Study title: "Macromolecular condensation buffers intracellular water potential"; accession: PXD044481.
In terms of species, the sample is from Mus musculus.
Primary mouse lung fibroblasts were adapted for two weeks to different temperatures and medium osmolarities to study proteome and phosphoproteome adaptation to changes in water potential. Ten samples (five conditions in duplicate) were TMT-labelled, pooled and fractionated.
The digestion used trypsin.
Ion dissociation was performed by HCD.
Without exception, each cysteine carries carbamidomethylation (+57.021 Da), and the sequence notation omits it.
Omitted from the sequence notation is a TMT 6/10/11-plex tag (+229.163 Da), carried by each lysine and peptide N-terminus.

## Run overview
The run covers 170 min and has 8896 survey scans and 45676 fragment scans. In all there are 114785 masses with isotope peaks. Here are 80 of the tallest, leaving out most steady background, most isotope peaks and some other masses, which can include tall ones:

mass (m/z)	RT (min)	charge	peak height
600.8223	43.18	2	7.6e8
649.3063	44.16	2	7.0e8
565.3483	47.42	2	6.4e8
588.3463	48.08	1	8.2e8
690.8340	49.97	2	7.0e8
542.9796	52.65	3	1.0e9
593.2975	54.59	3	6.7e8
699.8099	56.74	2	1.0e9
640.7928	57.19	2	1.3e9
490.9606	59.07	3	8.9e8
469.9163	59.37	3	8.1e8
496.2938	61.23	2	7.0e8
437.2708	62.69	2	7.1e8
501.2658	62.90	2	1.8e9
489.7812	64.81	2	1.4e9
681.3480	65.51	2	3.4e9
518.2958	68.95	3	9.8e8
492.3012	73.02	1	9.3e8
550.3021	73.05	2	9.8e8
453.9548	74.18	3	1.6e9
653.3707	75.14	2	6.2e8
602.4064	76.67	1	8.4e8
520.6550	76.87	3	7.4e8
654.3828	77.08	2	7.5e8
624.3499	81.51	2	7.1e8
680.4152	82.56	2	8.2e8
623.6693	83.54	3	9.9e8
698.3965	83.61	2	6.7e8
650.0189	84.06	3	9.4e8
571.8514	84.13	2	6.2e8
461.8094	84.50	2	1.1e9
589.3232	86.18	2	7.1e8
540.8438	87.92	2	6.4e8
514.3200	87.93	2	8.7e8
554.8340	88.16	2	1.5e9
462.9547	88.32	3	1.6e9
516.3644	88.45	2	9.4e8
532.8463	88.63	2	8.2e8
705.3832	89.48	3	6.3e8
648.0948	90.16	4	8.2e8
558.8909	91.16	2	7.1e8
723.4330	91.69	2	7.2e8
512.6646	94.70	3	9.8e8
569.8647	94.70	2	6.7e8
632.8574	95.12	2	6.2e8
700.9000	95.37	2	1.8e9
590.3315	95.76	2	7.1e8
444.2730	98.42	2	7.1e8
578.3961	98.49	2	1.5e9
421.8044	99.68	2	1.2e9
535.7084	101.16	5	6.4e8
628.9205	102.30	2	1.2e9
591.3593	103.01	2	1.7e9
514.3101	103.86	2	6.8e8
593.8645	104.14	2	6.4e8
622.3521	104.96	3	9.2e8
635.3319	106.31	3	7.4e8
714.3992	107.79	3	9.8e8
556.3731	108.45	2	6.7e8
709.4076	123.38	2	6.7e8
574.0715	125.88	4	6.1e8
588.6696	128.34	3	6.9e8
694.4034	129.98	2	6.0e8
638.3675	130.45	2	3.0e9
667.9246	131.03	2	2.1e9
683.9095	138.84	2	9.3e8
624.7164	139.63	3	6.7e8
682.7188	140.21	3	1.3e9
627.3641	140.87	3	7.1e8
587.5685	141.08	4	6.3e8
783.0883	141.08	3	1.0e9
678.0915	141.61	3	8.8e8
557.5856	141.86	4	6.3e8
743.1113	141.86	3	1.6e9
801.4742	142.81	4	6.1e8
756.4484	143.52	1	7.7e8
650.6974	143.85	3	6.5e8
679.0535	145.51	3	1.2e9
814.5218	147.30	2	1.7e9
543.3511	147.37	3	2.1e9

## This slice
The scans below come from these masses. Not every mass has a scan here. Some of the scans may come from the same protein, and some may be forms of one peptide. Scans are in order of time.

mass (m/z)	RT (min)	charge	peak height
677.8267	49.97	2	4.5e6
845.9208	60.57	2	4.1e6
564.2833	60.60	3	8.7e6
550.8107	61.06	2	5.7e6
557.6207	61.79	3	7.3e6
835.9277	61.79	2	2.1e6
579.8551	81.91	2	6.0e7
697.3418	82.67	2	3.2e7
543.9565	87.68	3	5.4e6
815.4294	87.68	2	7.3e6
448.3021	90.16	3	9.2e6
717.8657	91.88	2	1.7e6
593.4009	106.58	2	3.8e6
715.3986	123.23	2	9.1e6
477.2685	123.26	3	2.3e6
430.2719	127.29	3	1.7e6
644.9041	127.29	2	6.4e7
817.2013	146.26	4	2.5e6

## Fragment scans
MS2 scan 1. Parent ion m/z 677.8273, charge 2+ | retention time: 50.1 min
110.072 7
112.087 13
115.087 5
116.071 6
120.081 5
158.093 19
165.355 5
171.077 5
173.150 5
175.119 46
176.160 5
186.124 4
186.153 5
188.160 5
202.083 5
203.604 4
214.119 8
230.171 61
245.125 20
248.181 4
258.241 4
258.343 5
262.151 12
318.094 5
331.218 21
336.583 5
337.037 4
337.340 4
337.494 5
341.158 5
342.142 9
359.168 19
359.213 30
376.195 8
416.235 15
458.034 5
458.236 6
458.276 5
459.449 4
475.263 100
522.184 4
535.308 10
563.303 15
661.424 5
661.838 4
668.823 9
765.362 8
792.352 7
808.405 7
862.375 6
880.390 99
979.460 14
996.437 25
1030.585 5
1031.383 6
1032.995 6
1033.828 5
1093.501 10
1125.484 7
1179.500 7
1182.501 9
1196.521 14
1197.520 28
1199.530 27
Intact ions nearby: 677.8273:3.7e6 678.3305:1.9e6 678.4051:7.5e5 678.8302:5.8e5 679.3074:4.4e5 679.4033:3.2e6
Best hit: EGFDSDVNSR
How sure: almost certain, 99%
Competing matches: none
From: Elongator complex protein 5 (Elp5, Q99L85)
Assigned peaks: 112.09 [imm. R-NH3], 120.08 [imm. F], 158.09 [y1-NH3], 175.12 [y1], 186.12 [internal VN-CO], 202.08 [internal NS], 214.12 [internal VN], 230.17 [tag ion], 245.13 [y2-NH3], 262.15 [y2], 318.09 [internal DSD], 331.22 [a1], 359.17 [y3-NH3], 359.21 [b1], 376.20 [y3], 416.24 [b2], 458.24 [y4-NH3], 475.26 [y4], 535.31 [a3], 563.30 [b3], 668.82 [parent-H2O++], 765.36 [b5], 792.35 [y7], 862.38 [b6-H2O], 880.39 [b6], 979.46 [b7], 996.44 [y9], 1093.50 [b8]

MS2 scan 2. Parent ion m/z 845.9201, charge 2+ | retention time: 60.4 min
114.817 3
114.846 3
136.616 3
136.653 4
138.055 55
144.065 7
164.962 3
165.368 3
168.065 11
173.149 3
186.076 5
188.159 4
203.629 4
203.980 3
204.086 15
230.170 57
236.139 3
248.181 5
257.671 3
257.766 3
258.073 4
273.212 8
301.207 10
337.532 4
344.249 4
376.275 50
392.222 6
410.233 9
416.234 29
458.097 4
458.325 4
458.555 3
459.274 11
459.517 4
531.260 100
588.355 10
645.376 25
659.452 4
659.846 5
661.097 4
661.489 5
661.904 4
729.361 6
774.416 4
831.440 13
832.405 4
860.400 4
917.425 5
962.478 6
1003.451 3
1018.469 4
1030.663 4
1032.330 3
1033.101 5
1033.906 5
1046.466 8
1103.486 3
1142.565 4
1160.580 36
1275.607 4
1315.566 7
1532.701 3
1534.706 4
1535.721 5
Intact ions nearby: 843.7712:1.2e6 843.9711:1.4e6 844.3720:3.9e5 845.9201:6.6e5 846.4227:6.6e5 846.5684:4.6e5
Best hit: ADDPTMGEGPDK
How sure: almost certain, 99%
Competing matches: none
From: Syntaxin-binding protein 1 (Stxbp1, O08599)
Assigned peaks: 230.17 [tag ion], 273.21 [a1], 301.21 [b1], 376.28 [y1], 416.23 [b2], 531.26 [b3], 588.36 [y3], 645.38 [y4], 729.36 [b5], 774.42 [y5], 831.44 [y6], 832.41 [a6], 860.40 [b6], 917.43 [b7], 962.48 [y7], 1018.47 [a8], 1046.47 [b8], 1103.49 [b9], 1142.57 [y9-H2O], 1160.58 [y9], 1275.61 [y10], 1315.57 [b11]

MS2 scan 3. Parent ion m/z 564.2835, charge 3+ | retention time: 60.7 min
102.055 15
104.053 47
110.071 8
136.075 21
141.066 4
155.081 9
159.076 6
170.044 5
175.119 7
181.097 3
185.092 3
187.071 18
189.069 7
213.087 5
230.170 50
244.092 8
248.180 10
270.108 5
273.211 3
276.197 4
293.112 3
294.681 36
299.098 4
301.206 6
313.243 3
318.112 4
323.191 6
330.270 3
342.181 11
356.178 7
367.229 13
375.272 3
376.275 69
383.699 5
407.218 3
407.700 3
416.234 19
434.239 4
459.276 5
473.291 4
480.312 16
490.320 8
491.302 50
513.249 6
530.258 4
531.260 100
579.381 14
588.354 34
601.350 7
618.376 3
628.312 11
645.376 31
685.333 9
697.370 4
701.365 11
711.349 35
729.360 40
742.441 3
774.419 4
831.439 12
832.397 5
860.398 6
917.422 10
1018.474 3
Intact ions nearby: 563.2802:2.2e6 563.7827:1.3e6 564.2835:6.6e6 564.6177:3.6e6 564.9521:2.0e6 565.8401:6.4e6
Same neutral mass as scan 2, in a different charge state and at about the same time. The peaks in common include scan 2's b5, b6, b7, y1, y3, y4, y5 and y6.
Best hit: ADDPTMGEGPDK
How sure: almost certain, 99%
Competing matches: none
From: Syntaxin-binding protein 1 (Stxbp1, O08599)
Assigned peaks: 102.06 [imm. E], 104.05 [imm. M], 155.08 [internal GP], 159.08 [internal GE-CO], 185.09 [internal DP-CO], 187.07 [internal GE], 189.07 [internal MG], 213.09 [internal DP], 230.17 [tag ion], 244.09 [internal GEG], 270.11 [internal GPD], 273.21 [a1], 294.68 [y3++], 301.21 [b1], 318.11 [internal MGE], 323.19 [y4++], 376.28 [y1], 407.22 [y6-H2O++], 416.23 [b2], 473.29 [y2-H2O], 491.30 [y2], 513.25 [b3-H2O], 531.26 [b3], 588.35 [y3], 628.31 [b4], 645.38 [y4], 701.37 [a5], 711.35 [b5-H2O], 729.36 [b5], 774.42 [y5], 831.44 [y6], 860.40 [b6], 917.42 [b7]

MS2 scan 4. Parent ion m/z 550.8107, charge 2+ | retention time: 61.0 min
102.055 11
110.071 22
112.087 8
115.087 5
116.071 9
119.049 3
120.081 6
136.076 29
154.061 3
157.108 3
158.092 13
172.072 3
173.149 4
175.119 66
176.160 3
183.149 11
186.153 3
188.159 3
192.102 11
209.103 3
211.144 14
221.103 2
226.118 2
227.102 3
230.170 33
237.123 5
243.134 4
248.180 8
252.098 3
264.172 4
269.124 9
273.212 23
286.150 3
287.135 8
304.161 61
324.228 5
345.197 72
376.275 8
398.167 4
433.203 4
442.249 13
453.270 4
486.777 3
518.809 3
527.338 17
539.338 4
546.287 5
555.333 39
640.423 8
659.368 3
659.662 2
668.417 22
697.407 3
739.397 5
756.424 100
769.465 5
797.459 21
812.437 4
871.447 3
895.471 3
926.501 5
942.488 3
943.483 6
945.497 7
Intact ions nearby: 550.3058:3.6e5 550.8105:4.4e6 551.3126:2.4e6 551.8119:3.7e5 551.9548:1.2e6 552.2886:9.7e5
Best hit: DPLELER
How sure: less likely, 35%
Competing matches: DLPLEER - less likely, 5%
Assigned peaks (first sequence): 102.06 [imm. E], 112.09 [imm. R-NH3], 157.11 [y1-H2O], 158.09 [y1-NH3], 175.12 [y1], 183.15 [internal PL-CO], 211.14 [internal PL], 230.17 [tag ion], 243.13 [internal LE], 286.15 [y2-H2O], 287.14 [y2-NH3], 304.16 [y2], 345.20 [b1], 442.25 [b2], 453.27 [internal PLEL], 527.34 [a3], 546.29 [y4], 555.33 [b3], 659.37 [y5], 739.40 [y6-NH3], 756.42 [y6], 769.47 [a5], 797.46 [b5], 926.50 [b6]

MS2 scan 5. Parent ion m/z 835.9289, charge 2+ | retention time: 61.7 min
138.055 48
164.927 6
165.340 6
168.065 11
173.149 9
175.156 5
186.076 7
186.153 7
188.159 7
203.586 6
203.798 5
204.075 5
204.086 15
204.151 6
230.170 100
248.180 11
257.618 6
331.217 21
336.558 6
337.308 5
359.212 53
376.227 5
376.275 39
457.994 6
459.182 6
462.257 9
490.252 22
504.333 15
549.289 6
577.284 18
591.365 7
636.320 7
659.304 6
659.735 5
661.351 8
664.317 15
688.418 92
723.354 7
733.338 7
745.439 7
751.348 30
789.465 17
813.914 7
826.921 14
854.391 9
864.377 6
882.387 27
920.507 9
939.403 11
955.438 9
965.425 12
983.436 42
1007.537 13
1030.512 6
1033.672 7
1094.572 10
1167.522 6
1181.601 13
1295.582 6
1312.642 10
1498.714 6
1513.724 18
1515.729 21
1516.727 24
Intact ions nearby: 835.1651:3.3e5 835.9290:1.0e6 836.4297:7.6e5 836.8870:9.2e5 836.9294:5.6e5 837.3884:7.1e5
Best hit: EMSSSMTPSQK
How sure: almost certain, 99%
Competing matches: none
From: Semaphorin-3A (Sema3a, O08665)
Assigned peaks: 230.17 [tag ion], 331.22 [a1], 359.21 [b1], 376.28 [y1], 462.26 [a2], 490.25 [b2], 504.33 [y2], 549.29 [a3], 577.28 [b3], 591.37 [y3], 636.32 [a4], 664.32 [b4], 688.42 [y4], 723.35 [a5], 733.34 [b5-H2O], 751.35 [b5], 789.47 [y5], 826.92 [parent-H2O++], 854.39 [a6], 864.38 [b6-H2O], 882.39 [b6], 920.51 [y6], 955.44 [a7], 965.43 [b7-H2O], 983.44 [b7], 1007.54 [y7], 1094.57 [y8], 1167.52 [b9], 1181.60 [y9], 1295.58 [b10], 1312.64 [y10]

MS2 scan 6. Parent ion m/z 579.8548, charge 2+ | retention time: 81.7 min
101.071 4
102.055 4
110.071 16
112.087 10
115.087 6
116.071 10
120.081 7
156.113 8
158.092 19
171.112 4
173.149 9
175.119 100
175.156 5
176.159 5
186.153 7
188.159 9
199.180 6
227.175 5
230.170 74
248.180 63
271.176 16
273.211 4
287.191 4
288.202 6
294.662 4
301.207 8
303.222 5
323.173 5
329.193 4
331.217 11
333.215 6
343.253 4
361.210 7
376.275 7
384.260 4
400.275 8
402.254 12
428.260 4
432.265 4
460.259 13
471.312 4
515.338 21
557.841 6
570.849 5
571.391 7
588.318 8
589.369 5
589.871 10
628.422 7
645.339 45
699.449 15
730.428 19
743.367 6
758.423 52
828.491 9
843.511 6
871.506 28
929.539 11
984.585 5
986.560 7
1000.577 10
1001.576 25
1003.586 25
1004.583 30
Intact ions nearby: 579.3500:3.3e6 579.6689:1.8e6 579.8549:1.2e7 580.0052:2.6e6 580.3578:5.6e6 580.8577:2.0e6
Best hit: TEQGLLLR
How sure: almost certain, 99%
Competing matches: none
From: Semaphorin-3A (Sema3a, O08665) (or a close relative)
Assigned peaks: 101.07 [imm. Q], 102.06 [imm. E], 112.09 [imm. R-NH3], 158.09 [y1-NH3], 171.11 [internal GL], 175.12 [y1], 199.18 [internal LL-CO], 227.18 [internal LL], 230.17 [tag ion], 271.18 [y2-NH3], 288.20 [y2], 303.22 [a1], 331.22 [b1], 384.26 [y3-NH3], 432.27 [a2], 460.26 [b2], 570.85 [parent-H2O++], 571.39 [y5], 588.32 [b3], 645.34 [b4], 699.45 [y6], 730.43 [a5], 758.42 [b5], 828.49 [y7], 843.51 [a6], 871.51 [b6], 984.59 [b7]

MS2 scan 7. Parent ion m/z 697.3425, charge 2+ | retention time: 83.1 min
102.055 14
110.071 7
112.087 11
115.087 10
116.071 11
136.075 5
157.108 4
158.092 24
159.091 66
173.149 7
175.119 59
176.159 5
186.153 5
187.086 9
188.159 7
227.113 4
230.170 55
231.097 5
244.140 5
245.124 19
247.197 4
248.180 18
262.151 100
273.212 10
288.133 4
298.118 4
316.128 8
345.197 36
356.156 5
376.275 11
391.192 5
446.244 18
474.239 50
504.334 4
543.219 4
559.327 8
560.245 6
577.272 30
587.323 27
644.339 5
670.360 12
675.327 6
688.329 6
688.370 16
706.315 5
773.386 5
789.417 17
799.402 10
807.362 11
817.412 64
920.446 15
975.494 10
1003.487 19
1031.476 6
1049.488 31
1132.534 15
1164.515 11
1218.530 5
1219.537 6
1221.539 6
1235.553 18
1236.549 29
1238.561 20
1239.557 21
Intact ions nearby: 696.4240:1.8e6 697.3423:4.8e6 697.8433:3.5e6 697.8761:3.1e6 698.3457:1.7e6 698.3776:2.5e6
Best hit: DEITEWESR
How sure: almost certain, 99%
Competing matches: none
From: Sorting nexin-1 (Snx1, Q9WV80)
Assigned peaks: 102.06 [imm. E], 112.09 [imm. R-NH3], 157.11 [y1-H2O], 158.09 [y1-NH3], 159.09 [imm. W], 175.12 [y1], 230.17 [tag ion], 231.10 [internal TE], 244.14 [y2-H2O], 245.12 [y2-NH3], 262.15 [y2], 288.13 [internal EW-CO], 298.12 [internal EW-H2O], 316.13 [internal EW], 345.20 [b1], 391.19 [y3], 446.24 [a2], 474.24 [b2], 559.33 [a3], 560.25 [y4-NH3], 577.27 [y4], 587.32 [b3], 670.36 [b4-H2O], 688.37 [b4], 706.32 [y5], 789.42 [a5], 799.40 [b5-H2O], 807.36 [y6], 817.41 [b5], 920.45 [y7], 975.49 [a6], 1003.49 [b6], 1031.48 [y8-H2O], 1049.49 [y8], 1132.53 [b7]

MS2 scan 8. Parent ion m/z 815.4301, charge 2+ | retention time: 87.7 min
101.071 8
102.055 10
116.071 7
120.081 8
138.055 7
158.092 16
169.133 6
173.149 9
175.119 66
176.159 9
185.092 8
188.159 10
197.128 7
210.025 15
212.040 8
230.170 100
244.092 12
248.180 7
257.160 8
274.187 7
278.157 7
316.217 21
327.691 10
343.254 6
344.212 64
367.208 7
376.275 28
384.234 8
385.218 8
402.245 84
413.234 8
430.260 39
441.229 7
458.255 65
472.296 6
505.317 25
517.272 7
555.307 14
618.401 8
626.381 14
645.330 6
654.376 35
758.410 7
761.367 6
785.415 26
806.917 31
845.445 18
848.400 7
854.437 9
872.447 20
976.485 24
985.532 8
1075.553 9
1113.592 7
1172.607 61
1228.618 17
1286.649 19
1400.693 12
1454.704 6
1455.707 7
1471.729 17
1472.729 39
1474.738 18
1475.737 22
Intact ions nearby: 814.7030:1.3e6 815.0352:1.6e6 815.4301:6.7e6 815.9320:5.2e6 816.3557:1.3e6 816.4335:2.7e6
Best hit: NNPVMSLQDQVR
How sure: almost certain, 99%
Competing matches: none
From: Heparan sulfate 2-O-sulfotransferase 1 (Hs2st1, Q8R3H7)
Assigned peaks: 101.07 [imm. Q], 158.09 [y1-NH3], 169.13 [internal PV-CO], 175.12 [y1], 197.13 [internal PV], 230.17 [tag ion], 244.09 [internal QD], 257.16 [y2-NH3], 274.19 [y2], 316.22 [a1], 344.21 [b1], 384.23 [y3-H2O], 385.22 [y3-NH3], 402.25 [y3], 430.26 [a2], 441.23 [b2-NH3], 458.26 [b2], 517.27 [y4], 555.31 [b3], 626.38 [a4], 645.33 [y5], 654.38 [b4], 758.41 [y6], 785.42 [b5], 806.92 [parent-NH3++], 845.45 [y7], 854.44 [b6-H2O], 872.45 [b6], 976.49 [y8], 985.53 [b7], 1075.55 [y9], 1113.59 [b8], 1172.61 [y10], 1228.62 [b9], 1286.65 [y11]

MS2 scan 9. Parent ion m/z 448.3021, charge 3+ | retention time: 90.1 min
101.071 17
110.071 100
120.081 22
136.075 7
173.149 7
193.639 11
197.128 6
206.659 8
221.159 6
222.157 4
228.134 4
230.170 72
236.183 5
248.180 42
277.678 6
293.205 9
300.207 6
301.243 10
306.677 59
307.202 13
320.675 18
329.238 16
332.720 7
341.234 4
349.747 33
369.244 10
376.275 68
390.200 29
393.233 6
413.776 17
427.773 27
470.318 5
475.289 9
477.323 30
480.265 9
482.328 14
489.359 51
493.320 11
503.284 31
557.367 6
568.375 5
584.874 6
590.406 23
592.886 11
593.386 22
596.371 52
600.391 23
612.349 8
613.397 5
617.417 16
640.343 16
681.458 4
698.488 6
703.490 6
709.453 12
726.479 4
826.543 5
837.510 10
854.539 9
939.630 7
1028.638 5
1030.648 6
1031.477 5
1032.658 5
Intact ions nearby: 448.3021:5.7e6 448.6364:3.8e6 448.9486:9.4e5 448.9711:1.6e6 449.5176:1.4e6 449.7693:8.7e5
Best hit: RLNIQLK
How sure: almost certain, 98%
Competing matches: none
From: Partitioning defective 3 homolog (Pard3, Q99NH2)
Assigned peaks: 101.07 [imm. Q], 193.64 [b1++], 230.17 [tag ion], 307.20 [b3++], 376.28 [y1], 427.77 [b5++], 482.33 [b2-NH3], 489.36 [y2], 596.37 [b3-NH3], 600.39 [y3-NH3], 613.40 [b3], 617.42 [y3], 698.49 [a4], 709.45 [b4-NH3], 726.48 [b4], 826.54 [a5], 837.51 [b5-NH3], 854.54 [b5]

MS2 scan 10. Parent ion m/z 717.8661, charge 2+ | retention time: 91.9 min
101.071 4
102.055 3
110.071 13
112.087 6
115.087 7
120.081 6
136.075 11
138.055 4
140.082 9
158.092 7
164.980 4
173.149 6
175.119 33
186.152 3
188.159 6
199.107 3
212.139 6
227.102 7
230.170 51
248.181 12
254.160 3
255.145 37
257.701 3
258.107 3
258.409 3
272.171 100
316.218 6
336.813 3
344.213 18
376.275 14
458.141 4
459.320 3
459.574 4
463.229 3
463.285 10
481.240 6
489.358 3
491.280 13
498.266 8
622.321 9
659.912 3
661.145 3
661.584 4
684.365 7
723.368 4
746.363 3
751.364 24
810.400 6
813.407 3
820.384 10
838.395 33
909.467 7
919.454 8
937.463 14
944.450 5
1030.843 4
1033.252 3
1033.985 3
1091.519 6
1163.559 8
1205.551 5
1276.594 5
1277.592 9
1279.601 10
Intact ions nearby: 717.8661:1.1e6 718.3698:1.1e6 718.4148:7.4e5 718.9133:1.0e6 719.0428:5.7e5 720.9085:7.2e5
Best hit: NFMESVPEPR
How sure: almost certain, 99%
Competing matches: none
From: Protein 4.1 (Epb41, P48193)
Assigned peaks: 102.06 [imm. E], 112.09 [imm. R-NH3], 120.08 [imm. F], 158.09 [y1-NH3], 175.12 [y1], 199.11 [internal PE-CO], 227.10 [internal PE], 230.17 [tag ion], 254.16 [y2-H2O], 255.15 [y2-NH3], 272.17 [y2], 316.22 [a1], 344.21 [b1], 463.29 [a2], 481.24 [y4-NH3], 491.28 [b2], 498.27 [y4], 622.32 [b3], 684.37 [y6], 723.37 [a4], 751.36 [b4], 810.40 [a5], 813.41 [y7], 820.38 [b5-H2O], 838.40 [b5], 909.47 [a6], 919.45 [b6-H2O], 937.46 [b6], 944.45 [y8], 1091.52 [y9], 1163.56 [b8]

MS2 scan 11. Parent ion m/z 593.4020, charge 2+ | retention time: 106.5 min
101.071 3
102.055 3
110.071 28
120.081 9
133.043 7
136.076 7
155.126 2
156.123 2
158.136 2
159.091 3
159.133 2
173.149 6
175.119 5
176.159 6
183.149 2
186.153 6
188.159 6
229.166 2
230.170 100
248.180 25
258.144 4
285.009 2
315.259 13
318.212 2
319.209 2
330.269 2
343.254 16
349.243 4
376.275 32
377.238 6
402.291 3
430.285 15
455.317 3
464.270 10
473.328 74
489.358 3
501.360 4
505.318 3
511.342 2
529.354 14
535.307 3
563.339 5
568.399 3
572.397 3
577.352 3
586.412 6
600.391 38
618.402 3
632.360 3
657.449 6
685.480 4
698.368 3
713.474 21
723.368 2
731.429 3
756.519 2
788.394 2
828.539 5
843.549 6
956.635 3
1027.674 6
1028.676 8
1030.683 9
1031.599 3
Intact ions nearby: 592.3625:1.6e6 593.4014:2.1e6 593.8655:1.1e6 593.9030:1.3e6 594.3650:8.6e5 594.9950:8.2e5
Best hit: LSVAIPK
How sure: almost certain, 99%
Competing matches: none
From: tRNA selenocysteine 1-associated protein 1 (Trnau1ap, Q80VC6)
Assigned peaks: 230.17 [tag ion], 258.14 [internal SVA], 315.26 [a1], 343.25 [b1], 376.28 [y1], 402.29 [a2], 430.29 [b2], 455.32 [y2-H2O], 473.33 [y2], 501.36 [a3], 511.34 [b3-H2O], 529.35 [b3], 568.40 [y3-H2O], 572.40 [a4], 586.41 [y3], 600.39 [b4], 657.45 [y4], 685.48 [a5], 713.47 [b5], 756.52 [y5], 843.55 [y6]

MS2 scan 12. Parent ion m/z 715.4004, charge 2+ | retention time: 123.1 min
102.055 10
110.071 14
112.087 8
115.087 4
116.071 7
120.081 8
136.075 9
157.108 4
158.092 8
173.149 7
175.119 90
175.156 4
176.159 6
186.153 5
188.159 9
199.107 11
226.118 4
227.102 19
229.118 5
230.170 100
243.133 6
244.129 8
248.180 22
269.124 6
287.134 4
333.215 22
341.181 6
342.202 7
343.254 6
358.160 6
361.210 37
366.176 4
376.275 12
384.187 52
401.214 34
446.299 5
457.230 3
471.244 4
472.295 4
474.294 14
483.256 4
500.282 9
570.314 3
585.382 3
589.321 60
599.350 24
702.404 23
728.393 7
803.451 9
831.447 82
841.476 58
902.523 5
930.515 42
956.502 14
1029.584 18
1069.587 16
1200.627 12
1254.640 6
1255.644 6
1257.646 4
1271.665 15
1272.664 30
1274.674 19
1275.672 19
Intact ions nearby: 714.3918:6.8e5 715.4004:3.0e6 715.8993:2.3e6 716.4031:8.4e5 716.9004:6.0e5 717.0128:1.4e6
Best hit: MLDLEVVPER
How sure: almost certain, 99%
Competing matches: none
From: Phagosome assembly factor 1 (Phaf1, Q922R1)
Assigned peaks: 102.06 [imm. E], 112.09 [imm. R-NH3], 157.11 [y1-H2O], 158.09 [y1-NH3], 175.12 [y1], 199.11 [internal PE-CO], 227.10 [internal PE], 229.12 [internal LD], 230.17 [tag ion], 243.13 [internal LE], 287.13 [y2-NH3], 333.22 [a1], 342.20 [internal LDL], 358.16 [internal DLE], 361.21 [b1], 384.19 [y3-NH3], 401.21 [y3], 446.30 [a2], 457.23 [internal DLEV], 471.24 [internal LDLE], 474.29 [b2], 483.26 [y4-NH3], 500.28 [y4], 589.32 [b3], 599.35 [y5], 702.40 [b4], 728.39 [y6], 803.45 [a5], 831.45 [b5], 841.48 [y7], 902.52 [a6], 930.52 [b6], 956.50 [y8], 1029.58 [b7], 1069.59 [y9]

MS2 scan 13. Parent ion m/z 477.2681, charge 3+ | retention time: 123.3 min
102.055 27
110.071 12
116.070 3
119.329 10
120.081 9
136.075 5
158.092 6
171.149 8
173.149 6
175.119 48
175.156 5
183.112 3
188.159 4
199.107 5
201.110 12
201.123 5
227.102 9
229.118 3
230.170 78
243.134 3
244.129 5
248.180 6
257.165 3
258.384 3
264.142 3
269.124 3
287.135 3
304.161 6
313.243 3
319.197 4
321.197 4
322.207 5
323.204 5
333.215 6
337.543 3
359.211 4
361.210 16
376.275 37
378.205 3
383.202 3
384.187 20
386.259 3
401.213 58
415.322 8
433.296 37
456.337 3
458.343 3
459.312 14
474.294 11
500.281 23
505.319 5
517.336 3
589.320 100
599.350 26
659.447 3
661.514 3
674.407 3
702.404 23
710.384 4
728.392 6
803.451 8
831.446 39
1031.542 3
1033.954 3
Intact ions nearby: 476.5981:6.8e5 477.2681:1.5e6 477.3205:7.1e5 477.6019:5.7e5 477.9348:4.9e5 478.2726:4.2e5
The same neutral mass as scan 12, at another charge and at about the same time. Recurring here: scan 12's b3, b4, b5, y1, y3, y4, y5 and y6.
Best hit: MLDLEVVPER
How sure: almost certain, 99%
Competing matches: none
From: Phagosome assembly factor 1 (Phaf1, Q922R1)
Assigned peaks: 102.06 [imm. E], 158.09 [y1-NH3], 175.12 [y1], 199.11 [internal PE-CO], 201.11 [y3++], 201.12 [internal LD-CO], 227.10 [internal PE], 229.12 [internal LD], 230.17 [tag ion], 243.13 [internal LE], 287.14 [y2-NH3], 304.16 [y2], 333.22 [a1], 361.21 [b1], 383.20 [y3-H2O], 384.19 [y3-NH3], 401.21 [y3], 474.29 [b2], 500.28 [y4], 589.32 [b3], 599.35 [y5], 674.41 [a4], 702.40 [b4], 710.38 [y6-H2O], 728.39 [y6], 803.45 [a5], 831.45 [b5]

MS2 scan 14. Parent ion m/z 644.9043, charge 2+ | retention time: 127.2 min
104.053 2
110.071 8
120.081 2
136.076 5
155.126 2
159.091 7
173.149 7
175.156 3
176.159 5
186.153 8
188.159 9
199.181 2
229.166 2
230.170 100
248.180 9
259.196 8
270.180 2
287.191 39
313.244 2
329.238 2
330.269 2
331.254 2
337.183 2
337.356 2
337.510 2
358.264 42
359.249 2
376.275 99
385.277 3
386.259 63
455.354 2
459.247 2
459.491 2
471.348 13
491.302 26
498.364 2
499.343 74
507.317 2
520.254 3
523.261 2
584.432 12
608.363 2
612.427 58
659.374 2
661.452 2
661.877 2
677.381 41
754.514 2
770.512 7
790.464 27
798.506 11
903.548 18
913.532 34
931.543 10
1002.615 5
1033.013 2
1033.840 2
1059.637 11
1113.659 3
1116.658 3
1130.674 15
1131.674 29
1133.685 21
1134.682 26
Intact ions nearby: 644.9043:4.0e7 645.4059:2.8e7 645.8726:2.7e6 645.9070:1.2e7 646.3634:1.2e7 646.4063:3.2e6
Best hit: GVLLWDK
How sure: almost certain, 99%
Competing matches: none
From: 5'-nucleotidase domain-containing protein 3 (Nt5dc3, Q3UHB1)
Assigned peaks: 159.09 [imm. W], 230.17 [tag ion], 259.20 [a1], 287.19 [b1], 358.26 [a2], 359.25 [y1-NH3], 376.28 [y1], 386.26 [b2], 471.35 [a3], 491.30 [y2], 499.34 [b3], 584.43 [a4], 612.43 [b4], 659.37 [y3-H2O], 677.38 [y3], 770.51 [a5], 790.46 [y4], 798.51 [b5], 903.55 [y5], 913.53 [b6], 1002.62 [y6]

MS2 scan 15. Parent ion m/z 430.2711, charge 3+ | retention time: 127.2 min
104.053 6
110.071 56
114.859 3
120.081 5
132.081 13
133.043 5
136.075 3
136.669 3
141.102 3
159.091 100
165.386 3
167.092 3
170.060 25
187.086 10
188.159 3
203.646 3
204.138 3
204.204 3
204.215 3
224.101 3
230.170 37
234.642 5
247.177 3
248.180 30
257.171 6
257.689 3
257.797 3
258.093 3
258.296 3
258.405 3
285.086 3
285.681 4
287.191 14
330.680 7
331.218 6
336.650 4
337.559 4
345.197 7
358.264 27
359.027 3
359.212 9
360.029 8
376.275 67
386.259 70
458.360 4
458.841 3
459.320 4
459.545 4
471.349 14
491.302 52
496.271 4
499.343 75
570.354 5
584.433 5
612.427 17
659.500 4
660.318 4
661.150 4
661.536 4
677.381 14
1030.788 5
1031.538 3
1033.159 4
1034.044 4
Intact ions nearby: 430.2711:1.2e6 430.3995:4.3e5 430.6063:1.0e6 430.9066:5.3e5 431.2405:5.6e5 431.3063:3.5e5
Same neutral mass as scan 14, in a different charge state and at about the same time. Shared peaks include scan 14's b1, b2, b3, b4, y1, y2 and y3.
Best hit: GVLLWDK
How sure: almost certain, 99%
Competing matches: none
From: 5'-nucleotidase domain-containing protein 3 (Nt5dc3, Q3UHB1)
Assigned peaks: 159.09 [imm. W], 230.17 [tag ion], 287.19 [b1], 330.68 [y3-NH3++], 358.26 [a2], 376.28 [y1], 386.26 [b2], 471.35 [a3], 491.30 [y2], 499.34 [b3], 584.43 [a4], 612.43 [b4], 677.38 [y3]

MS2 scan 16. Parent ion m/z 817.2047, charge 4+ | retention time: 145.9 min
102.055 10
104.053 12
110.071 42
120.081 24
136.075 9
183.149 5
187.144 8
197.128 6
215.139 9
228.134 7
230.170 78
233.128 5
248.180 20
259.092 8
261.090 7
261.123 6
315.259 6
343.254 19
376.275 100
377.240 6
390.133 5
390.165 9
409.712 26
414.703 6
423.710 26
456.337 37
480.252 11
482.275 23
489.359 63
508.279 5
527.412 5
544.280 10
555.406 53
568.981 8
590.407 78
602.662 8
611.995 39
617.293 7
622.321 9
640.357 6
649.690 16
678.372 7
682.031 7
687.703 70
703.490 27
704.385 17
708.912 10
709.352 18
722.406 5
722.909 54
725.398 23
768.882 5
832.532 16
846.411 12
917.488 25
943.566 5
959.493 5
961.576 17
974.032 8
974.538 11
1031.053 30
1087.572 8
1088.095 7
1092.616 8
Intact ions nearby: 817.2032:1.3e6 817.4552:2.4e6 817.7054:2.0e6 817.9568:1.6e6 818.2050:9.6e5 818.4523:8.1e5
Best hit: FMNSHLQKPYEINLMEELTLK
How sure: almost certain, 99%
Competing matches: none
From: Probable ATP-dependent RNA helicase DDX6 (Ddx6, P54823)
Assigned peaks: 102.06 [imm. E], 104.05 [imm. M], 110.07 [imm. H], 120.08 [imm. F], 136.08 [imm. Y], 187.14 [internal LT-CO], 197.13 [internal LT-H2O], 215.14 [internal LT], 228.13 [internal IN], 230.17 [tag ion], 233.13 [internal PY-CO], 259.09 [internal EE], 261.09 [internal ME], 261.12 [internal PY], 376.28 [y1], 377.24 [b1], 390.13 [internal MEE], 390.17 [internal PYE], 414.70 [b5-H2O++], 423.71 [b5++], 480.25 [b6++], 482.28 [b8+++], 489.36 [y2], 508.28 [b2], 544.28 [b7++], 568.98 [b10+++], 590.41 [y3], 612.00 [b11+++], 617.29 [internal PYEIN], 622.32 [b3], 649.69 [b12+++], 687.70 [b13+++], 703.49 [y4], 709.35 [b4], 722.91 [b8++], 725.40 [b14+++], 832.53 [y5], 846.41 [b5], 917.49 [b11++], 943.57 [y6-H2O], 959.49 [b6], 961.58 [y6], 974.03 [b12++], 974.54 [b12++ 13C], 1031.05 [b13++], 1092.62 [y7]

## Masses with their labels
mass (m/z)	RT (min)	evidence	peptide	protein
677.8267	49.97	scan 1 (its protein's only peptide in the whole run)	EGFDSDVNSR	Elp5 (rests on one peptide)
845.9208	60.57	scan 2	ADDPTMGEGPDK	Stxbp1
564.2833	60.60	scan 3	ADDPTMGEGPDK	Stxbp1
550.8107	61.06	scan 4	DPLELER (only a guess)	-
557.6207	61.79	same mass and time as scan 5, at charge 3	EMSSSMTPSQK	Sema3a
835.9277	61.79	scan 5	EMSSSMTPSQK	Sema3a
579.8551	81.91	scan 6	TEQGLLLR	Sema3a (or a close relative)
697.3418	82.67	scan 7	DEITEWESR	Snx1
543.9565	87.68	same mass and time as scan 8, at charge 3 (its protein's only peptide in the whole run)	NNPVMSLQDQVR	Hs2st1 (rests on one peptide)
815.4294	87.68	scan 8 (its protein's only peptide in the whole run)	NNPVMSLQDQVR	Hs2st1 (rests on one peptide)
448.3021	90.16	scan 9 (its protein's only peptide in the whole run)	RLNIQLK	Pard3 (rests on one peptide)
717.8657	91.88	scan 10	NFMESVPEPR	Epb41
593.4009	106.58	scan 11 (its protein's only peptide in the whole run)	LSVAIPK	Trnau1ap (rests on one peptide)
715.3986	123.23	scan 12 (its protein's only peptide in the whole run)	MLDLEVVPER	Phaf1 (rests on one peptide)
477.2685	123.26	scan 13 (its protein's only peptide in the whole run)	MLDLEVVPER	Phaf1 (rests on one peptide)
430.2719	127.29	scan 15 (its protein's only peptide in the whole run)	GVLLWDK	Nt5dc3 (rests on one peptide)
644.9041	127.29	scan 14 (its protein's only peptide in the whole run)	GVLLWDK	Nt5dc3 (rests on one peptide)
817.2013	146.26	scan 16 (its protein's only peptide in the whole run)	FMNSHLQKPYEINLMEELTLK	Ddx6 (rests on one peptide)

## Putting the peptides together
- Scans 5 and 6: 2 peptides of Semaphorin-3A (Sema3a, O08665). These scans cover residues 631-638 and 691-701 of its 772 residues. 1 of the peptides could also come from a close relative.